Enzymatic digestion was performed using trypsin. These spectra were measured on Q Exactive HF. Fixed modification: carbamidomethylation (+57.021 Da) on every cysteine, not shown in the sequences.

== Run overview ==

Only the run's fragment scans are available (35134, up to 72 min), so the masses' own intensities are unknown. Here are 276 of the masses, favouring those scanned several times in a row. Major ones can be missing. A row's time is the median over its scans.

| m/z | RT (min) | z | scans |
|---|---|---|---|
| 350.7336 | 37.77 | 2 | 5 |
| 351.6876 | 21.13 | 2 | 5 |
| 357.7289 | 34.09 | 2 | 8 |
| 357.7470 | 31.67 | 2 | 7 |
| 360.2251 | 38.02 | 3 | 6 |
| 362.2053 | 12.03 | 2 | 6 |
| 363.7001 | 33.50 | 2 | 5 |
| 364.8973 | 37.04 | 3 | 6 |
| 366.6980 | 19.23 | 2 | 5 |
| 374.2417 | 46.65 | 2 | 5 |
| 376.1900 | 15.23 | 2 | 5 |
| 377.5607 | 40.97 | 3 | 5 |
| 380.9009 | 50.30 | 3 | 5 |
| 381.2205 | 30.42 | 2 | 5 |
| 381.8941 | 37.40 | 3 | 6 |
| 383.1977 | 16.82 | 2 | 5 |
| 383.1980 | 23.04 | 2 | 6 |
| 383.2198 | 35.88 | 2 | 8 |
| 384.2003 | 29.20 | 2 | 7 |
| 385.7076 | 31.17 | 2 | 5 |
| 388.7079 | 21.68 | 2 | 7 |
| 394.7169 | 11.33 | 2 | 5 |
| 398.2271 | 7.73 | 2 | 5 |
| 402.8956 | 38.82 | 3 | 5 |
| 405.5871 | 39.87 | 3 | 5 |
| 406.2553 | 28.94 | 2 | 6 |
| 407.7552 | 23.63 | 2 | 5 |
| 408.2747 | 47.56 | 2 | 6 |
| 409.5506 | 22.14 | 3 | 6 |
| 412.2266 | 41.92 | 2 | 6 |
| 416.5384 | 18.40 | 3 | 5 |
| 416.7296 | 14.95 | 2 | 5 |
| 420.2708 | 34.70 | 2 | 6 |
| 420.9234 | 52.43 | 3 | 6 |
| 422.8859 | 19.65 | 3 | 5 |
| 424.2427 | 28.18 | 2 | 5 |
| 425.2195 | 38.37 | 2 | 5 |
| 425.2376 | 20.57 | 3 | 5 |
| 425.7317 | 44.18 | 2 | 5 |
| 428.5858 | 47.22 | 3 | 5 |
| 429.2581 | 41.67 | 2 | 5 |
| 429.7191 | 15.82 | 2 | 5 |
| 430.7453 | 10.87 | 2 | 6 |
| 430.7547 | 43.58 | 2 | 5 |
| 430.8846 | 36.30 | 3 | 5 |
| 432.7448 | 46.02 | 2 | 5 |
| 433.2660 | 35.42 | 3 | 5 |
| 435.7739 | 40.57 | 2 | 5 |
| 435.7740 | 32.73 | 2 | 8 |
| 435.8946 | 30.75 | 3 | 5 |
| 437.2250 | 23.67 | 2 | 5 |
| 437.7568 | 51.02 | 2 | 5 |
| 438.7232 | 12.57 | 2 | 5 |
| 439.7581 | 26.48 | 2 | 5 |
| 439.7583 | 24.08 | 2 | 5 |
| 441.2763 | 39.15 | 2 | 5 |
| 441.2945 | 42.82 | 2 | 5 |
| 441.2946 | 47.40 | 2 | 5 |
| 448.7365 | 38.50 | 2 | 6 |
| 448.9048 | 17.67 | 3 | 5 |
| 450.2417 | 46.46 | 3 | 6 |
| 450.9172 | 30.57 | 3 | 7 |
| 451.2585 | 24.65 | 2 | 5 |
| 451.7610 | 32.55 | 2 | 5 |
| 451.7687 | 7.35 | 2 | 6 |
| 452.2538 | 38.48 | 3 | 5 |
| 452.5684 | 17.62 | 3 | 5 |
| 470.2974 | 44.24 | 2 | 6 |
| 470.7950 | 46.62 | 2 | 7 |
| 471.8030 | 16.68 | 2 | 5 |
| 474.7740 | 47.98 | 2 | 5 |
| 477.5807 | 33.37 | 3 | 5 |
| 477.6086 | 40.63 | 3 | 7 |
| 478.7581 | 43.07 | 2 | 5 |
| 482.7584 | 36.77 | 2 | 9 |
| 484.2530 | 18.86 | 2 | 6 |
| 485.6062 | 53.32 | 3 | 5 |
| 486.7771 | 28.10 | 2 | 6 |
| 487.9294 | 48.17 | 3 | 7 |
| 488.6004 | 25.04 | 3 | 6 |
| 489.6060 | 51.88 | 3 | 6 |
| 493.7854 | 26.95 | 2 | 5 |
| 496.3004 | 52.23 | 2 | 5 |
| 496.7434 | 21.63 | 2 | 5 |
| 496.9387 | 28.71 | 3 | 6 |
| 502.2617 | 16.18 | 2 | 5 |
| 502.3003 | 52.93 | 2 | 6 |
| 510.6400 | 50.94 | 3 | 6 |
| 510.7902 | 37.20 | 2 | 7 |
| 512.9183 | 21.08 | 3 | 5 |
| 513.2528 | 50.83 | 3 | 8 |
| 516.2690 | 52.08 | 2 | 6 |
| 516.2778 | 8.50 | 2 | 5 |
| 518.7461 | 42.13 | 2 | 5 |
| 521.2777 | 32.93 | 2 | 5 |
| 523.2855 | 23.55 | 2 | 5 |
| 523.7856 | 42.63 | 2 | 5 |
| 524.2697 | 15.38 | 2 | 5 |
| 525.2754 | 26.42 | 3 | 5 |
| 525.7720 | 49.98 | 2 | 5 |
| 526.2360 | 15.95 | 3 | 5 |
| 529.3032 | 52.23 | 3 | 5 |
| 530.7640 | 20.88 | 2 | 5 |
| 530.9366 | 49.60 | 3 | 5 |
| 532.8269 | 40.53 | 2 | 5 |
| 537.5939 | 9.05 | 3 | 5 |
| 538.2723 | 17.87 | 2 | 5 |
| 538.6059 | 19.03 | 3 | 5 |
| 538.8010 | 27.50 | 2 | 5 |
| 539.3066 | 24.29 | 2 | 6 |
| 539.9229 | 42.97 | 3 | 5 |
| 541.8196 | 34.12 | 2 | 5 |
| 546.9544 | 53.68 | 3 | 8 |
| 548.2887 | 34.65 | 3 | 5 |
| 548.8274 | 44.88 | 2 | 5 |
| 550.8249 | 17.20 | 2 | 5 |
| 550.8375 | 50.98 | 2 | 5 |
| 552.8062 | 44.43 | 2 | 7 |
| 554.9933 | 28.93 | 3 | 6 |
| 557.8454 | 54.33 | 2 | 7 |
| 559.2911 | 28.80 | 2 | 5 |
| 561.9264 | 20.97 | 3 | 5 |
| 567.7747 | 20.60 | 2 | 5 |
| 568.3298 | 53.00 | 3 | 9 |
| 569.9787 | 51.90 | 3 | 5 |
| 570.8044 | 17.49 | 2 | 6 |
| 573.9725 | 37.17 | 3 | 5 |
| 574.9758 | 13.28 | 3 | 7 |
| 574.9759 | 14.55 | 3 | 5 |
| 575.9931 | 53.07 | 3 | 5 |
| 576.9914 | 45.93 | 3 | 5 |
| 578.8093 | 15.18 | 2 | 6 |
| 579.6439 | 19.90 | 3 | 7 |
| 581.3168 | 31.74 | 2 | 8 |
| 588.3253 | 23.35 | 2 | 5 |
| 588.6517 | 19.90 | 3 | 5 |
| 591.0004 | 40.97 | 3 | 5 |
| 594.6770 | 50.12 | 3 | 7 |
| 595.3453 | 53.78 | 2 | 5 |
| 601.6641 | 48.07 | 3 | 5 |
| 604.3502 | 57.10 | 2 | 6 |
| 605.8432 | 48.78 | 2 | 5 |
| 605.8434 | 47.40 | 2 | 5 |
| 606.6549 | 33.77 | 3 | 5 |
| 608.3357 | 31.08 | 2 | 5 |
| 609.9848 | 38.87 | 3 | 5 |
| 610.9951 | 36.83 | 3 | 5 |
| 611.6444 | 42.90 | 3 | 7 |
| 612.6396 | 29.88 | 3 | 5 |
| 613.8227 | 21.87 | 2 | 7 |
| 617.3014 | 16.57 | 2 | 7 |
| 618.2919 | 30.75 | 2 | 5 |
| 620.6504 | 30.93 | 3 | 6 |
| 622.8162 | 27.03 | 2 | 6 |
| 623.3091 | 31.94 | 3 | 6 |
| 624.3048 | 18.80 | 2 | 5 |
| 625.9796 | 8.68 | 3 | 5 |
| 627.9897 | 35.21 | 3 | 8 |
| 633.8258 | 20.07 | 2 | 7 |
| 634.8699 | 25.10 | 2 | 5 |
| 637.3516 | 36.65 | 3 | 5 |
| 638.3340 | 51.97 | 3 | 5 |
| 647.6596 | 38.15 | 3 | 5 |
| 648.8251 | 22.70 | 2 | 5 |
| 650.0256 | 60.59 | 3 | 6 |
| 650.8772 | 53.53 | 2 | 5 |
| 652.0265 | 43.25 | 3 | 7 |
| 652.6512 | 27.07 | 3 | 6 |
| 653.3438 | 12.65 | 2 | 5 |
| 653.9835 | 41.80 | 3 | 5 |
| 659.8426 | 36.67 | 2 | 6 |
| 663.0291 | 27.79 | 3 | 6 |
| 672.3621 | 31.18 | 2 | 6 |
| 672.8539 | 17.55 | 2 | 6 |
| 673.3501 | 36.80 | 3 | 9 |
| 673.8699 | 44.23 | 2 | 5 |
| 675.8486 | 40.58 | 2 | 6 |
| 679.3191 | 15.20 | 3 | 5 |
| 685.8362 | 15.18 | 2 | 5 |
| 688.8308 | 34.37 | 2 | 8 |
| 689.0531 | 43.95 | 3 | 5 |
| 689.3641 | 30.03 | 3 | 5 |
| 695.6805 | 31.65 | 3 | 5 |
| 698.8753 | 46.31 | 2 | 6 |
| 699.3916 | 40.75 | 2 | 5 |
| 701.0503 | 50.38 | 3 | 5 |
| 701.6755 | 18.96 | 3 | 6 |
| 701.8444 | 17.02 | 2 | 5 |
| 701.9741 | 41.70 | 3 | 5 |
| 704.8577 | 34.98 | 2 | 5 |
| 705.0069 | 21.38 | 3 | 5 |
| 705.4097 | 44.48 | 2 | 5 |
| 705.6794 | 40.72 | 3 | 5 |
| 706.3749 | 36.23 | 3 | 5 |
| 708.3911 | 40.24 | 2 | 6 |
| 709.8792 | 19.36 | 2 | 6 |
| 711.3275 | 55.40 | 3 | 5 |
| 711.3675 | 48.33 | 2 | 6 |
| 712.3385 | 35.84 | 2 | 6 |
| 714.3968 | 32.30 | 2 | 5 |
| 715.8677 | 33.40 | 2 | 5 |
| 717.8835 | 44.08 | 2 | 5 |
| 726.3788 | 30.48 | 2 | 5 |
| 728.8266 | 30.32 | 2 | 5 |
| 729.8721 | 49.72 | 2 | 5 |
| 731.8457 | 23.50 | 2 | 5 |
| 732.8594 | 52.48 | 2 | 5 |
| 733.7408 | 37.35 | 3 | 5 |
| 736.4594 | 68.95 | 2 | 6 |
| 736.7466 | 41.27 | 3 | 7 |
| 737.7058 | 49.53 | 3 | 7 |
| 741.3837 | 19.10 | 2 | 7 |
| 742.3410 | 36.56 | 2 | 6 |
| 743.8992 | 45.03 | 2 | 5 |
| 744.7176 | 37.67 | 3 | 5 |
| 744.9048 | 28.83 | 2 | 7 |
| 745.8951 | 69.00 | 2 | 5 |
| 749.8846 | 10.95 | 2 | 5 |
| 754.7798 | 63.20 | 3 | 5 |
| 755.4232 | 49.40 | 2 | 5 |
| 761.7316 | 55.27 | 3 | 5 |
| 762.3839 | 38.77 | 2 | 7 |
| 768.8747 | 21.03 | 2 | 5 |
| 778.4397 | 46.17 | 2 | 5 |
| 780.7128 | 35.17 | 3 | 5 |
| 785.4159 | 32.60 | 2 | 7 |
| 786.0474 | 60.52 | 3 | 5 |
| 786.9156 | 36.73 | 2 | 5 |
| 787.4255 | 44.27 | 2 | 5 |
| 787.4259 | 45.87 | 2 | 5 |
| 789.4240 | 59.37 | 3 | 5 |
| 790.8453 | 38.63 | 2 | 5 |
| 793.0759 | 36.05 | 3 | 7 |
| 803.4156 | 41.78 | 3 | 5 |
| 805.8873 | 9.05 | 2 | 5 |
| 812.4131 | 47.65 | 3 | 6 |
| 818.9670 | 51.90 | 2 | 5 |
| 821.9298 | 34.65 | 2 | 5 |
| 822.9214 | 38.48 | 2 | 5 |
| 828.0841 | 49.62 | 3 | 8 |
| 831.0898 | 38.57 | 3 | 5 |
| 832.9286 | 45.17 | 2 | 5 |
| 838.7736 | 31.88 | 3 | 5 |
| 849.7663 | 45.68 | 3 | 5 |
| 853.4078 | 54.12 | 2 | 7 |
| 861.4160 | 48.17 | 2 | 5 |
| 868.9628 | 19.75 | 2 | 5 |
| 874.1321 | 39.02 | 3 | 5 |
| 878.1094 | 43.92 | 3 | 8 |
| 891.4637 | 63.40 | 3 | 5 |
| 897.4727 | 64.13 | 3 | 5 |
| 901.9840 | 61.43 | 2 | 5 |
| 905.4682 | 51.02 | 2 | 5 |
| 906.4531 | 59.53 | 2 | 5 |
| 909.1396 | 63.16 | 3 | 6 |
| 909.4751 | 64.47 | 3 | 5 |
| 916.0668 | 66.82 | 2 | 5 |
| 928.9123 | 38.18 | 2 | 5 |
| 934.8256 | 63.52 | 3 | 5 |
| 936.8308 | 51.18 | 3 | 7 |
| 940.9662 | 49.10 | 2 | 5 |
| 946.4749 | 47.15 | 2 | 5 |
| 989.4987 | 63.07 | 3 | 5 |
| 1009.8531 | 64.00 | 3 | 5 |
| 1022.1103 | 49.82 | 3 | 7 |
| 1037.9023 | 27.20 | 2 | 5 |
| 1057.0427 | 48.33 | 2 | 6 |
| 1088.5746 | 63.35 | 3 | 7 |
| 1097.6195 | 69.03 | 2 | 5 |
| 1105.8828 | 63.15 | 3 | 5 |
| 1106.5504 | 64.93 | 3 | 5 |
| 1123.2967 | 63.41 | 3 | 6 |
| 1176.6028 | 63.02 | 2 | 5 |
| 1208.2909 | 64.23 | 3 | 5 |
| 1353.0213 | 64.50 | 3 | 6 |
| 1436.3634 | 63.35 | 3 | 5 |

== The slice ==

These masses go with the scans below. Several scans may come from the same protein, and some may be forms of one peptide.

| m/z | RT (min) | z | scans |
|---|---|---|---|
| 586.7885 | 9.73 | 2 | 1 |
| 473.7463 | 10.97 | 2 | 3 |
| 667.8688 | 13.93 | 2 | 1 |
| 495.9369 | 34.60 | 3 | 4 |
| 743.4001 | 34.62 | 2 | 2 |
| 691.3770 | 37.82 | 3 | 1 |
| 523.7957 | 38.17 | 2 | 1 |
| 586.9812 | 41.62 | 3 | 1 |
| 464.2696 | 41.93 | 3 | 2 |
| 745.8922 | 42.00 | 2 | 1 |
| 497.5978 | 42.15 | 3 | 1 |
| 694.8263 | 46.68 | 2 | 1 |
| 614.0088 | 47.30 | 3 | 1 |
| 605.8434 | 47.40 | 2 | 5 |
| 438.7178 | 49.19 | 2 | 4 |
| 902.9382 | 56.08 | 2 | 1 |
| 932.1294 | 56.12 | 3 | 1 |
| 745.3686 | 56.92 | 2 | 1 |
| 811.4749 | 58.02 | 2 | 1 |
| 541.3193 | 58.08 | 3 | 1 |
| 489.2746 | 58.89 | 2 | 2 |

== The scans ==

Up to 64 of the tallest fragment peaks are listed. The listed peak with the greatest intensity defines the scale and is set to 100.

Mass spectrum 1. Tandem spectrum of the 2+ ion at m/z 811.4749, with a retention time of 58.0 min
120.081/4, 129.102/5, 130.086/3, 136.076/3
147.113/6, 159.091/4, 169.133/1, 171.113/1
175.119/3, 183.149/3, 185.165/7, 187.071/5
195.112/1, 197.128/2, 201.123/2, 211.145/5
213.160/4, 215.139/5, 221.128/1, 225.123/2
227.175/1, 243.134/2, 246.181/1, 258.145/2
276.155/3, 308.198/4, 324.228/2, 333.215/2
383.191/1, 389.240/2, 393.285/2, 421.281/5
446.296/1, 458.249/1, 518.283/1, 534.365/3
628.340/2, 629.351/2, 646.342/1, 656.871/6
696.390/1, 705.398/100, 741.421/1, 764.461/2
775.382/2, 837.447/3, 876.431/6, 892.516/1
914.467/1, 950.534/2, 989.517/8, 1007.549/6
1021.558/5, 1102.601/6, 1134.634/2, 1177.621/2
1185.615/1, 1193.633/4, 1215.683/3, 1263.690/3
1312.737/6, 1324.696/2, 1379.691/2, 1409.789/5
Putative IDs:
1. IVPPLIITEQELEK (0.99)
Assignments: y1-H2O (129.102) | y1-NH3 (130.086) | y1 (147.113) | int(VP-CO) (169.133) | int(PL-CO) (183.149) | a2 (185.165) | int(PP) (195.112) | int(VP) (197.128) | int(PL) (211.145) | b2 (213.160) | int(IT) (215.139) | int(EL-H2O) (225.123) | int(LI) (227.175) | int(EL) (243.134) | y2-H2O (258.145) | y2 (276.155) | int(PPL) (308.198) | int(PLI) (324.228) | y3 (389.240) | int(PPLI) (421.281) | y4 (518.283) | int(PPLII) (534.365) | y5 (646.342) | y11++ (656.871) | y12-H2O++ (696.390) | y12++ (705.398) | y6 (775.382) | y7 (876.431) | y8 (989.517) | y9 (1102.601) | y10 (1215.683) | y11 (1312.737) | y12 (1409.789)

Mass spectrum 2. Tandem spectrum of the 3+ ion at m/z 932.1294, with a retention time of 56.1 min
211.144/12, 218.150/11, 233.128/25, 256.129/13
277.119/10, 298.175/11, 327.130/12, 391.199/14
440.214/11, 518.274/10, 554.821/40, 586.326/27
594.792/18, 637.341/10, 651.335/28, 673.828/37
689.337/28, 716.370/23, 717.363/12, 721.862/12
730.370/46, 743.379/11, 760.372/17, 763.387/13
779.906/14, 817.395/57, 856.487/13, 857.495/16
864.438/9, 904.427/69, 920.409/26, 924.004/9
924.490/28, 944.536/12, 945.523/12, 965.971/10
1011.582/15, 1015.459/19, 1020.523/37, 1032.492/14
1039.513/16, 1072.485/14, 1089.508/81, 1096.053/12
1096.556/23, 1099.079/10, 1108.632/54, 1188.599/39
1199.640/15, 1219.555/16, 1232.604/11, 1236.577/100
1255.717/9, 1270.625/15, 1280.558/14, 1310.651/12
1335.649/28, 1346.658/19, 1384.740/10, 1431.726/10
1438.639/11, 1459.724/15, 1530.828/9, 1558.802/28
Putative IDs:
1. TGPYGQIFRPDNLVFGQSGAGNNWAK (0.75)
Assignments: y2 (218.150) | b3 (256.129) | int(PDN) (327.130) | int(PDNL) (440.214) | y4 (518.274) | b12++ (673.828) | y6 (689.337) | b7 (717.363) | b13-NH3++ (721.862) | b13++ (730.370) | y7 (760.372) | b14++ (779.906) | y8 (817.395) | y9 (904.427) | y18++ (965.971) | y10-NH3 (1015.459) | b9 (1020.523) | y10 (1032.492) | y19++ (1039.513) | y11-NH3 (1072.485) | y11 (1089.508) | y20++ (1096.053) | y20++ isotope (1096.556) | y22++ (1188.599) | y12-NH3 (1219.555) | b11 (1232.604) | y12 (1236.577) | y13 (1335.649) | b12 (1346.658) | b13 (1459.724) | b14 (1558.802)

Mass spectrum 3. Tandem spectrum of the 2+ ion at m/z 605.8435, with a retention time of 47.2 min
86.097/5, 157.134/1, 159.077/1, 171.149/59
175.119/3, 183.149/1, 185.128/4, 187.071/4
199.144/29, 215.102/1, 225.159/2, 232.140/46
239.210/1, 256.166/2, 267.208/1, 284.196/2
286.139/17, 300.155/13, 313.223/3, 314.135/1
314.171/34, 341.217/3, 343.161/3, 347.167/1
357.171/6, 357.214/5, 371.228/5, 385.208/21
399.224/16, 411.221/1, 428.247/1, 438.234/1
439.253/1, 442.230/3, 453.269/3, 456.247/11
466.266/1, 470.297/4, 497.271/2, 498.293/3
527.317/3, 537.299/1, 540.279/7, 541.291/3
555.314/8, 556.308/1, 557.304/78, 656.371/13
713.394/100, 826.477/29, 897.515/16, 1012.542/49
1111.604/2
Putative IDs: unassigned

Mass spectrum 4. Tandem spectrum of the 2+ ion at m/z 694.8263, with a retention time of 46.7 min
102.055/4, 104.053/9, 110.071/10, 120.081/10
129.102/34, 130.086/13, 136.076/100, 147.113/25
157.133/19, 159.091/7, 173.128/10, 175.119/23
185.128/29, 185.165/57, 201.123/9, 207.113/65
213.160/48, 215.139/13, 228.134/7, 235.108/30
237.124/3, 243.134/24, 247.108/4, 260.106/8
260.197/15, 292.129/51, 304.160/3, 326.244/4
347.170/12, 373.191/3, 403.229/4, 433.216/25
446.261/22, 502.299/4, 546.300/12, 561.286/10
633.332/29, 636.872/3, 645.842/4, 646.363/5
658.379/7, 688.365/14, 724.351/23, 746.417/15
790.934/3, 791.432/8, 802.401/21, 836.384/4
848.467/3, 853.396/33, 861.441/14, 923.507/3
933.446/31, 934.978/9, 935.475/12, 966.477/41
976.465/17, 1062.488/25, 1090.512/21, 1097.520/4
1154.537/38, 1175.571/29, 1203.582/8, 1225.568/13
Putative IDs:
1. YAGMLQ(deam)YDGELK (0.99)
Assignments: immonium E (102.055) | immonium M (104.053) | y1-H2O (129.102) | y1-NH3 (130.086) | immonium Y (136.076) | y1 (147.113) | a2 (207.113) | int(LQ(deam)-CO) (215.139) | b2 (235.108) | int(LQ(deam)) (243.134) | int(AGM) (260.106) | y2 (260.197) | b3 (292.129) | int(AGML) (373.191) | y4 (446.261) | y5 (561.286) | y6 (724.351) | y7 (853.396) | y8 (966.477) | y9 (1097.520) | y10 (1154.537) | y11 (1225.568)

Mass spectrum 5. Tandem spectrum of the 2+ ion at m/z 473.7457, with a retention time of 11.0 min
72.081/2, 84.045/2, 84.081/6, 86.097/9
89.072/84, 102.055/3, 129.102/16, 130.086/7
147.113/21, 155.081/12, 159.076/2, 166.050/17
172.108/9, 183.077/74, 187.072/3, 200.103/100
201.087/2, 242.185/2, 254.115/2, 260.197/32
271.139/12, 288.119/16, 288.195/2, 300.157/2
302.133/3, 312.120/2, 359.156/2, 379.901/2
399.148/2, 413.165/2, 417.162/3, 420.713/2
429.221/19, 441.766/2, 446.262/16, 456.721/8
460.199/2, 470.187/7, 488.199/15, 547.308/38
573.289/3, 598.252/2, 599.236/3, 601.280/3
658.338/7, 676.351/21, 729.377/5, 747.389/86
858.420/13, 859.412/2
Putative IDs:
1. AQAETGEIK (0.99)
Assignments: immonium E-H2O (84.045) | immonium K-NH3 (84.081) | immonium L/I (86.097) | immonium E (102.055) | y1-H2O (129.102) | y1-NH3 (130.086) | y1 (147.113) | int(TG) (159.076) | a2 (172.108) | b2-NH3 (183.077) | int(GE) (187.072) | b2 (200.103) | int(AE) (201.087) | y2-H2O (242.185) | b3-NH3 (254.115) | y2 (260.197) | b3 (271.139) | int(ETG) (288.119) | int(GEI) (300.157) | int(AET) (302.133) | int(AETG) (359.156) | int(ETGE) (417.162) | y8-H2O++ (429.221) | y4 (446.262) | y5 (547.308) | y6-H2O (658.338) | y6 (676.351) | y7-H2O (729.377) | y7 (747.389) | y8-NH3 (858.420)

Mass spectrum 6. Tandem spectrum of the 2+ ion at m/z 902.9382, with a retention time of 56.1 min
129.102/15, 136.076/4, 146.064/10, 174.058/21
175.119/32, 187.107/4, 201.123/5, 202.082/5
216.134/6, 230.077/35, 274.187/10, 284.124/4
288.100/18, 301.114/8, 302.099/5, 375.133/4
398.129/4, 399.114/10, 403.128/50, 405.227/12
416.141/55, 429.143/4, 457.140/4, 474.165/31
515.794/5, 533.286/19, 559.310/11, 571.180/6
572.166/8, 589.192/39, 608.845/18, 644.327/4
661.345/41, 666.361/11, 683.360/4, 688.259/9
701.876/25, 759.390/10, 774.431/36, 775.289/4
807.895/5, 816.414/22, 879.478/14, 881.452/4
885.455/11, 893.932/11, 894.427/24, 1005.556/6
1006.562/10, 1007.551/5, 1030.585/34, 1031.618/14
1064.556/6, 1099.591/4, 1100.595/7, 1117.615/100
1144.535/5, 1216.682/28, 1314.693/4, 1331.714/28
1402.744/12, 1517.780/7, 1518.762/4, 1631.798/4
Putative IDs:
1. (ac)-MNDADVSKQIQQMVR (0.99)
Assignments: a1 (146.064) | b1 (174.058) | y1 (175.119) | int(VS) (187.107) | int(ND-CO) (202.082) | int(SK) (216.134) | int(ND) (230.077) | y2 (274.187) | b2 (288.100) | int(NDA) (301.114) | int(DAD) (302.099) | a3 (375.133) | b3 (403.128) | y3 (405.227) | int(NDAD) (416.141) | b4-NH3 (457.140) | b4 (474.165) | y8++ (515.794) | y4 (533.286) | y9++ (559.310) | b5-H2O (571.180) | b5-NH3 (572.166) | b5 (589.192) | y10++ (608.845) | y5 (661.345) | y11++ (666.361) | b6 (688.259) | y12++ (701.876) | y13++ (759.390) | y6 (774.431) | b7 (775.289) | y14-NH3++ (807.895) | y14++ (816.414) | y7-NH3 (885.455) | prec-H2O++ (893.932) | prec-NH3++ (894.427) | y8 (1030.585) | y9-NH3 (1100.595) | y9 (1117.615) | b10 (1144.535) | y10 (1216.682) | y11-NH3 (1314.693) | y11 (1331.714) | y12 (1402.744) | y13 (1517.780)

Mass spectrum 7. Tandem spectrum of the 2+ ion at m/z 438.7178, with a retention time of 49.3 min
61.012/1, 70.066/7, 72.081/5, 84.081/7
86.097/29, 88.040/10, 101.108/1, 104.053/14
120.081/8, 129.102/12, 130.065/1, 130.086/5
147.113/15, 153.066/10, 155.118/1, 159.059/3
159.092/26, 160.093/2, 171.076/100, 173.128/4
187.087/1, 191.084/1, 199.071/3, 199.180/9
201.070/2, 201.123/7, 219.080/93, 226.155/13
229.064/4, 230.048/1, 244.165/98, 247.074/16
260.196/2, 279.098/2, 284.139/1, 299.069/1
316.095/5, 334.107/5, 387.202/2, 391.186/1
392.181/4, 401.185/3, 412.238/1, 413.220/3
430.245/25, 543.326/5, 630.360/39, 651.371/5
Putative IDs:
1. (ac)-M(ox)GSWIPK (0.40)
2. (ac)-M(ox)GSIWPK (0.15)
Assignments (top candidate): immonium P (70.066) | immonium K-NH3 (84.081) | immonium L/I (86.097) | immonium K (101.108) | immonium M (104.053) | y1-H2O (129.102) | y1-NH3 (130.086) | y1 (147.113) | immonium W (159.092) | immonium W isotope (160.093) | a2 (219.080) | y2-H2O (226.155) | b2-H2O (229.064) | y2 (244.165) | b2 (247.074) | b3-H2O (316.095) | b3 (334.107) | int(SWI) (387.202) | y4 (543.326) | y5 (630.360)

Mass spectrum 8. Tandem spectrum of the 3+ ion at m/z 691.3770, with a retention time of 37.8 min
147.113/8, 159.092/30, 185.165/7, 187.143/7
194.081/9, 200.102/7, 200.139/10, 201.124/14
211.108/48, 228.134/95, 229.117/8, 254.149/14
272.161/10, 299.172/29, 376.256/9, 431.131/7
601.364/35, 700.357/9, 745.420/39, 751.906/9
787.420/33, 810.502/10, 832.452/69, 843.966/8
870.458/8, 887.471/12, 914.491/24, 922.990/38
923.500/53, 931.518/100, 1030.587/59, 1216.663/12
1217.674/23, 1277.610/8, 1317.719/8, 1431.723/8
Putative IDs:
1. VQASIAANTWVVSGSPQTKK (0.99)
Assignments: y1 (147.113) | immonium W (159.092) | int(QA) (200.102) | a2 (200.139) | int(SI) (201.124) | b2-NH3 (211.108) | b2 (228.134) | int(ASI-H2O) (254.149) | int(ASI) (272.161) | b3 (299.172) | y3 (376.256) | y5 (601.364) | y7 (745.420) | y14++ (751.906) | y15++ (787.420) | y8 (832.452) | y16++ (843.966) | y17++ (887.471) | y9-NH3 (914.491) | y18++ (922.990) | y18++ isotope (923.500) | y9 (931.518) | y10 (1030.587) | y11 (1216.663) | y12 (1317.719)

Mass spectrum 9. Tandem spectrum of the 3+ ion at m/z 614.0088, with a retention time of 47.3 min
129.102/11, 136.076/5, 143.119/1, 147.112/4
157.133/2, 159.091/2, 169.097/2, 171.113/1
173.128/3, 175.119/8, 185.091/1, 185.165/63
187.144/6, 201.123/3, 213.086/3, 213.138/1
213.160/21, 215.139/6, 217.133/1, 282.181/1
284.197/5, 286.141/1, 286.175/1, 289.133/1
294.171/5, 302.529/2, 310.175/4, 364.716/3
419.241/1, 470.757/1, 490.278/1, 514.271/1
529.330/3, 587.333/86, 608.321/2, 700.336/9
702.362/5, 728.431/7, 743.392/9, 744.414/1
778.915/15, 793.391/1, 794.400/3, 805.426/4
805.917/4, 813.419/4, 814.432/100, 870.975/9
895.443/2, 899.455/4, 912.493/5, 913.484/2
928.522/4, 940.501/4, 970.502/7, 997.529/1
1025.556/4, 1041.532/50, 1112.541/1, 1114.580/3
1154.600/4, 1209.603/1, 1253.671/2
Putative IDs:
1. VIAATNRADILDPALMR (0.99)
Assignments: int(PA) (169.097) | y1 (175.119) | int(DP-CO) (185.091) | a2 (185.165) | int(DP) (213.086) | b2 (213.160) | int(PAL) (282.181) | b3 (284.197) | y2-NH3 (289.133) | y5++ (294.171) | y3 (419.241) | y4 (490.278) | y5 (587.333) | prec-NH3+++ (608.321) | y6 (702.362) | y13++ (743.392) | y14++ (778.915) | y15-H2O++ (805.426) | y15-NH3++ (805.917) | y15++ (814.432) | y16++ (870.975) | b9 (912.493) | y8 (928.522) | b10 (1025.556) | y10 (1114.580) | b12 (1253.671)

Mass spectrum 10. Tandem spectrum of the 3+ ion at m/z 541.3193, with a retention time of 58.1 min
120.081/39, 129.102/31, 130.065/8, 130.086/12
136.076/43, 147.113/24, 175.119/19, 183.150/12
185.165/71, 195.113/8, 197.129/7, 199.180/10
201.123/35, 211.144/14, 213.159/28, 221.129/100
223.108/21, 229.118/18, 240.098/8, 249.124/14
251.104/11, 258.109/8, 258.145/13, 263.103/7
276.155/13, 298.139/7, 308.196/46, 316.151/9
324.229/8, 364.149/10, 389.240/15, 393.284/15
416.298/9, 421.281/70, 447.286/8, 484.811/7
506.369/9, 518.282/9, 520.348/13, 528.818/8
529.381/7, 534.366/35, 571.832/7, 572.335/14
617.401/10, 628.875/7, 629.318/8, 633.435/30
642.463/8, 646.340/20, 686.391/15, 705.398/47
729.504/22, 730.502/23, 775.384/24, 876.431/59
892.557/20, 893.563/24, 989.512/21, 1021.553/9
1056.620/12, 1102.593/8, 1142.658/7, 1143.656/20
The same neutral mass as scan 1, in a different charge state and at about the same time. Shared peaks include that scan's y3, y4, y5, y6, y7, y8, y9 and y12++.
Putative IDs:
1. IVPPLIITEQELEK (0.99)
Assignments: y1-H2O (129.102) | y1-NH3 (130.086) | y1 (147.113) | a2 (185.165) | b2 (213.159) | y2-H2O (258.145) | y2 (276.155) | int(PPL) (308.196) | int(PLI) (324.229) | y3 (389.240) | int(PPLI) (421.281) | y4 (518.282) | b5 (520.348) | int(PPLII) (534.366) | y5-NH3 (629.318) | b6 (633.435) | y5 (646.340) | y12++ (705.398) | y6 (775.384) | y7 (876.431) | y8 (989.512) | y9 (1102.593)

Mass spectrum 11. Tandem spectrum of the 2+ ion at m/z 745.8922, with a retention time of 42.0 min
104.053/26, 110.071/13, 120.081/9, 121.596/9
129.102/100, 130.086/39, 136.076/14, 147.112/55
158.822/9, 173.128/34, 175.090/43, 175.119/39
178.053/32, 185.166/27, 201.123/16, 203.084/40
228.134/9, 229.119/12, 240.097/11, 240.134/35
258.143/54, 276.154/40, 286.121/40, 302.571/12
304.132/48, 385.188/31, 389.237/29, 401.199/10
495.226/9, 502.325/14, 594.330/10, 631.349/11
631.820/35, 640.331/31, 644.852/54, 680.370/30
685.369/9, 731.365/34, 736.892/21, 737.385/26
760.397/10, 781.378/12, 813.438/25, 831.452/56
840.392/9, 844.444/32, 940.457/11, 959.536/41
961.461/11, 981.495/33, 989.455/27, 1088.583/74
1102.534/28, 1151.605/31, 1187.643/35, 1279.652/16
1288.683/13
Putative IDs: not identified

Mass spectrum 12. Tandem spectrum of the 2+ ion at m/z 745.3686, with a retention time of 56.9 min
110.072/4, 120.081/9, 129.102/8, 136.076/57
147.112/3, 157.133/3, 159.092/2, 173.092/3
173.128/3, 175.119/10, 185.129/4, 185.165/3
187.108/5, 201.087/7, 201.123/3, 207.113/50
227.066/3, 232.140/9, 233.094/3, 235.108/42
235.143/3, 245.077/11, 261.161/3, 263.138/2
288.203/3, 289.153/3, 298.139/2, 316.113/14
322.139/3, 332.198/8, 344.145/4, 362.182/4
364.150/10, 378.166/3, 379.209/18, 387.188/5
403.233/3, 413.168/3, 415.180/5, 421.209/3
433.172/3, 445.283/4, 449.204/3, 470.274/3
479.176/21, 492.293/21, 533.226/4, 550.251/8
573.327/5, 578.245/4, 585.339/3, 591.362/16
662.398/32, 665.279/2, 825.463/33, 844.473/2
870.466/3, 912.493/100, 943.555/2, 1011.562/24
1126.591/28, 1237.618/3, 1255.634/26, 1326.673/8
Putative IDs: unknown

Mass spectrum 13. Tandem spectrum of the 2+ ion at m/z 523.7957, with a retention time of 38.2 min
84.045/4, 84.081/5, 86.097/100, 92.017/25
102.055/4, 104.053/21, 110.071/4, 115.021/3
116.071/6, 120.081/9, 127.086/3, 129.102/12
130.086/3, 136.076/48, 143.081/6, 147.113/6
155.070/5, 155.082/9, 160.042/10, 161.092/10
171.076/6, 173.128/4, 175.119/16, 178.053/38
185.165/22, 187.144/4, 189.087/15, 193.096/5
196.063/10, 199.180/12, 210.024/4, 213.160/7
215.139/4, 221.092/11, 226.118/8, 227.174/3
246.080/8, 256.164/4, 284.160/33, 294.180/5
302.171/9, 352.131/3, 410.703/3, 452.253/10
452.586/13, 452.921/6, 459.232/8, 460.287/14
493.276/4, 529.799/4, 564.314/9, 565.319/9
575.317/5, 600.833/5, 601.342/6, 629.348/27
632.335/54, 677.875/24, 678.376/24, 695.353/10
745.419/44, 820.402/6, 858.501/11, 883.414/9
Putative IDs:
1. STIIGDTLAR (0.99)
Assignments: immonium L/I (86.097) | a2 (161.092) | b2-H2O (171.076) | y1 (175.119) | b2 (189.087) | b3-H2O (284.160) | b3 (302.171) | y4 (460.287) | y5 (575.317) | y6 (632.335) | y7 (745.419) | y8 (858.501)

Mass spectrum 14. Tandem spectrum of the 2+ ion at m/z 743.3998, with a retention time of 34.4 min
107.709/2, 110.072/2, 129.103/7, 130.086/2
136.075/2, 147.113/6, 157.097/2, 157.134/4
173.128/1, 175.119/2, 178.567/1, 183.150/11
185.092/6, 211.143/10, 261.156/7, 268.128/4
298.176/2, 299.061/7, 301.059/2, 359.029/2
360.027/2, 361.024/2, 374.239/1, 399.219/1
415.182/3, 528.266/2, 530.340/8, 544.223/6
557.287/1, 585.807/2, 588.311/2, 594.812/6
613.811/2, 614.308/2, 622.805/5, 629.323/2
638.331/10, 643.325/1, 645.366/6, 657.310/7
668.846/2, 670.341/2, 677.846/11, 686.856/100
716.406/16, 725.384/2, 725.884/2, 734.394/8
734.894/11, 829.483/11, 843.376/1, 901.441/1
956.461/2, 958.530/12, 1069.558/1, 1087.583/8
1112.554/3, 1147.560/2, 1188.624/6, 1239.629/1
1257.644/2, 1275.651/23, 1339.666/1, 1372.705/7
Putative IDs: no confident match

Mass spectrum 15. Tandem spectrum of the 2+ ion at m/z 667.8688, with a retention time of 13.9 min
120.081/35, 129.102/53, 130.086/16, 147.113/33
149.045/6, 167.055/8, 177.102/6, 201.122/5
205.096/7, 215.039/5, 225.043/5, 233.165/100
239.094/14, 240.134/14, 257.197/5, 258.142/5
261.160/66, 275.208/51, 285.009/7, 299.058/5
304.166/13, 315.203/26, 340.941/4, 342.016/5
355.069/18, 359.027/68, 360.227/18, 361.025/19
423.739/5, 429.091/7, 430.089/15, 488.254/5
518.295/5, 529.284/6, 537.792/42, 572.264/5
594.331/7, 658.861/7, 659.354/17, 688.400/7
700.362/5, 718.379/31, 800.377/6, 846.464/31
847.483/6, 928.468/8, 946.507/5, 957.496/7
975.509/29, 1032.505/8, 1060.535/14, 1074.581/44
Putative IDs:
1. FIVEKAEQDKK (0.99)
Assignments: immonium F (120.081) | y1-H2O (129.102) | y1-NH3 (130.086) | y1 (147.113) | a2 (233.165) | int(EK-H2O) (240.134) | y2-H2O (257.197) | int(EK) (258.142) | b2 (261.160) | y2 (275.208) | b3 (360.227) | y7++ (423.739) | y8++ (488.254) | y4 (518.295) | y9-NH3++ (529.284) | y9++ (537.792) | y10++ (594.331) | prec-H2O++ (658.861) | prec-NH3++ (659.354) | b6 (688.400) | y6-H2O (700.362) | y6 (718.379) | y7 (846.464) | b8-NH3 (928.468) | y8-H2O (957.496) | y8 (975.509) | b9 (1060.535) | y9 (1074.581)

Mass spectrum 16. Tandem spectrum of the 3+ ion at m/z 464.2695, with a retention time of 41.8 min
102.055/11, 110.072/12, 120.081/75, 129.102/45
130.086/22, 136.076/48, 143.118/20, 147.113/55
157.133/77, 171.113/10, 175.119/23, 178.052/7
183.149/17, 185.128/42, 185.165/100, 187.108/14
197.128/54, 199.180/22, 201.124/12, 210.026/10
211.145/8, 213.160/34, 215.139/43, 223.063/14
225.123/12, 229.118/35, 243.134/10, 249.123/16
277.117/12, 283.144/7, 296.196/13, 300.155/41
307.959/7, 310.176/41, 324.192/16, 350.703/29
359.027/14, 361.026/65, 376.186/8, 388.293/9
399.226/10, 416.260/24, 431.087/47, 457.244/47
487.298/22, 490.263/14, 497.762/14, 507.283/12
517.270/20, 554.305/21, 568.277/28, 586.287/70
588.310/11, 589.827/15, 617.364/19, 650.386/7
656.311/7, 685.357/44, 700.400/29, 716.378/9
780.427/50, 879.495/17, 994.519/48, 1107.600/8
Putative IDs:
1. VLALDVYNDKIK (0.99)
Assignments: y1-H2O (129.102) | y1-NH3 (130.086) | immonium Y (136.076) | y1 (147.113) | a2 (185.165) | b2 (213.160) | int(ALD) (300.155) | y3 (388.293) | int(ALDV) (399.226) | y8++ (497.762) | y9++ (554.305) | y10++ (589.827) | y5 (617.364) | y6 (780.427) | y7 (879.495) | y8 (994.519) | y9 (1107.600)

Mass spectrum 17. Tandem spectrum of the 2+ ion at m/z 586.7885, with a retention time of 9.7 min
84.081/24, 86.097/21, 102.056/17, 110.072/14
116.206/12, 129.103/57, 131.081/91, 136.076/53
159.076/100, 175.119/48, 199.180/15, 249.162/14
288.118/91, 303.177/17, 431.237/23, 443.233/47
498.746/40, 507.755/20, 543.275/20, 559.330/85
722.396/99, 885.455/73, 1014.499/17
Putative IDs:
1. SAEYYKQGAR (0.99)
Assignments: immonium K-NH3 (84.081) | immonium E (102.056) | a2 (131.081) | immonium Y (136.076) | b2 (159.076) | y1 (175.119) | b3 (288.118) | y3 (303.177) | y4 (431.237) | y7++ (443.233) | y8-H2O++ (498.746) | y8++ (507.755) | y9++ (543.275) | y5 (559.330) | y6 (722.396) | y7 (885.455) | y8 (1014.499)

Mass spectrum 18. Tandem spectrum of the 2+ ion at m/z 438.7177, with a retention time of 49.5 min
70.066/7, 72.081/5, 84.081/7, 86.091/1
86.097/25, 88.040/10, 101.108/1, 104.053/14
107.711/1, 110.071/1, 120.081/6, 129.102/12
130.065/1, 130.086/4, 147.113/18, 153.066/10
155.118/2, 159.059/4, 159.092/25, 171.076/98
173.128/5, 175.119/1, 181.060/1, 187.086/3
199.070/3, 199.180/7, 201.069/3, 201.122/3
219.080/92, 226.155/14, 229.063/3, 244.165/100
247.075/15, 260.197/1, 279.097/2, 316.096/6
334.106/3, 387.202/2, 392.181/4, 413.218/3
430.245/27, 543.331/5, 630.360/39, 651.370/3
Putative IDs:
1. (ac)-M(ox)GSWIPK (0.45)
2. (ac)-M(ox)GSIWPK (0.05)
Assignments (top candidate): immonium P (70.066) | immonium K-NH3 (84.081) | immonium L/I (86.097) | immonium K (101.108) | immonium M (104.053) | y1-H2O (129.102) | y1-NH3 (130.086) | y1 (147.113) | immonium W (159.092) | a2 (219.080) | y2-H2O (226.155) | b2-H2O (229.063) | y2 (244.165) | b2 (247.075) | b3-H2O (316.096) | b3 (334.106) | int(SWI) (387.202) | y4 (543.331) | y5 (630.360)

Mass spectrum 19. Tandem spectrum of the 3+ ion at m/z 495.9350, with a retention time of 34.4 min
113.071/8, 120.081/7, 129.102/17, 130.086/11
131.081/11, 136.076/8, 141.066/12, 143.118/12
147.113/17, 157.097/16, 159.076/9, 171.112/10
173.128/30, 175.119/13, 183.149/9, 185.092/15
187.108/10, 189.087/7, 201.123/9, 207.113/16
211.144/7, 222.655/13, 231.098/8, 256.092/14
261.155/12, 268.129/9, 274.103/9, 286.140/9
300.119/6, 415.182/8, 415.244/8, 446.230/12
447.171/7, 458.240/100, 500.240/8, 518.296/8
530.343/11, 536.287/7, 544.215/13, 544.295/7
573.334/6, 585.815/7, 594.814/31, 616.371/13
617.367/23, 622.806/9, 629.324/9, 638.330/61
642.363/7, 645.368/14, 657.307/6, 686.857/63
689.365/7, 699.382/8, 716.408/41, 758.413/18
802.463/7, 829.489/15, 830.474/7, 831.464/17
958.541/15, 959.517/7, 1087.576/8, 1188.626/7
Putative IDs: unassigned

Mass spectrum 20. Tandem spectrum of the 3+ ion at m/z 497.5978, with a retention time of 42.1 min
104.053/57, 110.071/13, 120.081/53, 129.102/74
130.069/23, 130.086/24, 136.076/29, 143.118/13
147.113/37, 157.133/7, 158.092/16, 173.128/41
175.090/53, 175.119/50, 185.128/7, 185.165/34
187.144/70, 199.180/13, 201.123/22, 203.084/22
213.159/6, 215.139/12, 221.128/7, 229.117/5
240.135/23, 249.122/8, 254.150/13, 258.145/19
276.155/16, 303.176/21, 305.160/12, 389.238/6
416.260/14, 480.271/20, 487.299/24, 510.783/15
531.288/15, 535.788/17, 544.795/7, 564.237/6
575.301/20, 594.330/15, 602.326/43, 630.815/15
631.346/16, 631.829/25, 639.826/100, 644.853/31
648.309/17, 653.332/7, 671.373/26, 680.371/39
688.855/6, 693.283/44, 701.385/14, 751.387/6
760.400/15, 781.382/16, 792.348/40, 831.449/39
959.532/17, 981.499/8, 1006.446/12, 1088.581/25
Putative IDs: unassigned

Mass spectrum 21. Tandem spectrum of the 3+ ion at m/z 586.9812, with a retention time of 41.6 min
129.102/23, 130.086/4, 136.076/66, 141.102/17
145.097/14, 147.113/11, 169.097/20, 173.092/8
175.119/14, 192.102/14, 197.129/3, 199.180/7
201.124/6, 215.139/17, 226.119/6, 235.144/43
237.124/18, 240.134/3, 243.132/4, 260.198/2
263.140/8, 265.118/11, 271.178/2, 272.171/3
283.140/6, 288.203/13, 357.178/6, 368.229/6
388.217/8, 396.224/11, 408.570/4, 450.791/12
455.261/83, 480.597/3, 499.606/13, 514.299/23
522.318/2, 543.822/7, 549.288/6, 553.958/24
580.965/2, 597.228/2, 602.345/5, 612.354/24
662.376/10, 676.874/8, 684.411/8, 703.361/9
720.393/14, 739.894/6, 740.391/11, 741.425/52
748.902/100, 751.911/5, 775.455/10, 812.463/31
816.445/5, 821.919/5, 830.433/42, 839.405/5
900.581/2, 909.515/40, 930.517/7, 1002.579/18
Putative IDs:
1. VYGSEHADILRVPFR (0.99)
Assignments: immonium Y (136.076) | y1 (175.119) | a2 (235.144) | b2 (263.140) | y7++ (450.791) | y12+++ (480.597) | y13+++ (499.606) | y9++ (543.822) | y14+++ (553.958) | y10++ (612.354) | y11++ (676.874) | y12++ (720.393) | y13-H2O++ (739.894) | y13-NH3++ (740.391) | y13++ (748.902) | y14-NH3++ (821.919) | y14++ (830.433) | y7 (900.581)

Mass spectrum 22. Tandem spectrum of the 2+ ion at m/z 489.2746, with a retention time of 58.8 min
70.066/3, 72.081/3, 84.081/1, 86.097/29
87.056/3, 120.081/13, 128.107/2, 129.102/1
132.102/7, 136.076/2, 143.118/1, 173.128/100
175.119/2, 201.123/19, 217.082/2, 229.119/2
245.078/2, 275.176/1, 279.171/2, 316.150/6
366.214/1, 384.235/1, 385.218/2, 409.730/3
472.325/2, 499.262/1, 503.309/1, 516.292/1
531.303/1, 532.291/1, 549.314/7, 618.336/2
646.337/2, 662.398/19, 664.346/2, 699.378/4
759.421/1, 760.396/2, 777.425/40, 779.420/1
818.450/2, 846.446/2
Putative IDs:
1. SLDIRNFI (0.99)
Assignments: immonium L/I (86.097) | immonium N (87.056) | immonium F (120.081) | y1 (132.102) | a2 (173.128) | b2 (201.123) | int(LD) (229.119) | y2 (279.171) | b3 (316.150) | int(IRN) (384.235) | int(DIR) (385.218) | int(DIRN) (499.262) | y4-H2O (531.303) | y4-NH3 (532.291) | y4 (549.314) | y5 (662.398) | b6 (699.378) | y6-H2O (759.421) | y6-NH3 (760.396) | y6 (777.425) | a7 (818.450) | b7 (846.446)

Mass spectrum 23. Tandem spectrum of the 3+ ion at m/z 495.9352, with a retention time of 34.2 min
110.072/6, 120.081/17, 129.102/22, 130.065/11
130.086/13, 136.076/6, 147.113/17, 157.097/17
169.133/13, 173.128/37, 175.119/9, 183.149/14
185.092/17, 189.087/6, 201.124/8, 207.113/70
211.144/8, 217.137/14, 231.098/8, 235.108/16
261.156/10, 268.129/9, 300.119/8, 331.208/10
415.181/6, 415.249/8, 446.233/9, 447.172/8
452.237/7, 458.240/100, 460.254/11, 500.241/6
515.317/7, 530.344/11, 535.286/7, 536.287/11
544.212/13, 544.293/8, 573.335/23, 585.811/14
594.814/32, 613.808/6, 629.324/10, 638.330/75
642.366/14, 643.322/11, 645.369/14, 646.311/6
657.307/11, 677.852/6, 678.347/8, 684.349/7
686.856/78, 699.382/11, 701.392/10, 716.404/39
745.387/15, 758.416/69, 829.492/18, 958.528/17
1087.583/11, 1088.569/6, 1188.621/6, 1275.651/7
Putative IDs: none found

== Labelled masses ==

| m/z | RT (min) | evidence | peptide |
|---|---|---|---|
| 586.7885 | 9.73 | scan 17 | SAEYYKQGAR |
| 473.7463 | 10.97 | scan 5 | AQAETGEIK |
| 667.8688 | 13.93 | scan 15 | FIVEKAEQDKK |
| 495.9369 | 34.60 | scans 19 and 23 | no label |
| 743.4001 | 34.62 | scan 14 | no label |
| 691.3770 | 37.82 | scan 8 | VQASIAANTWVVSGSPQTKK |
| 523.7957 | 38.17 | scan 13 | STIIGDTLAR |
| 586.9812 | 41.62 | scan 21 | VYGSEHADILRVPFR |
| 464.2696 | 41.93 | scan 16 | VLALDVYNDKIK |
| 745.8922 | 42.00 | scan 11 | no label |
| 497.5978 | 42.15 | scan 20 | no label |
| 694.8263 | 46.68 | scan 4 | YAGMLQ(deam)YDGELK |
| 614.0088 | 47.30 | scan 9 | VIAATNRADILDPALMR |
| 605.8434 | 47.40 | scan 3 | no label |
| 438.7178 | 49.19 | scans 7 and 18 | (ac)-M(ox)GSWIPK (only a guess) |
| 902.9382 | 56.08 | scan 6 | (ac)-MNDADVSKQIQQMVR |
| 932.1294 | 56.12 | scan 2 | TGPYGQIFRPDNLVFGQSGAGNNWAK (uncertain) |
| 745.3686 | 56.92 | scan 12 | no label |
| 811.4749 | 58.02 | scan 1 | IVPPLIITEQELEK |
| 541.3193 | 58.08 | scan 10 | IVPPLIITEQELEK |
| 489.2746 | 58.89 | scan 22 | SLDIRNFI |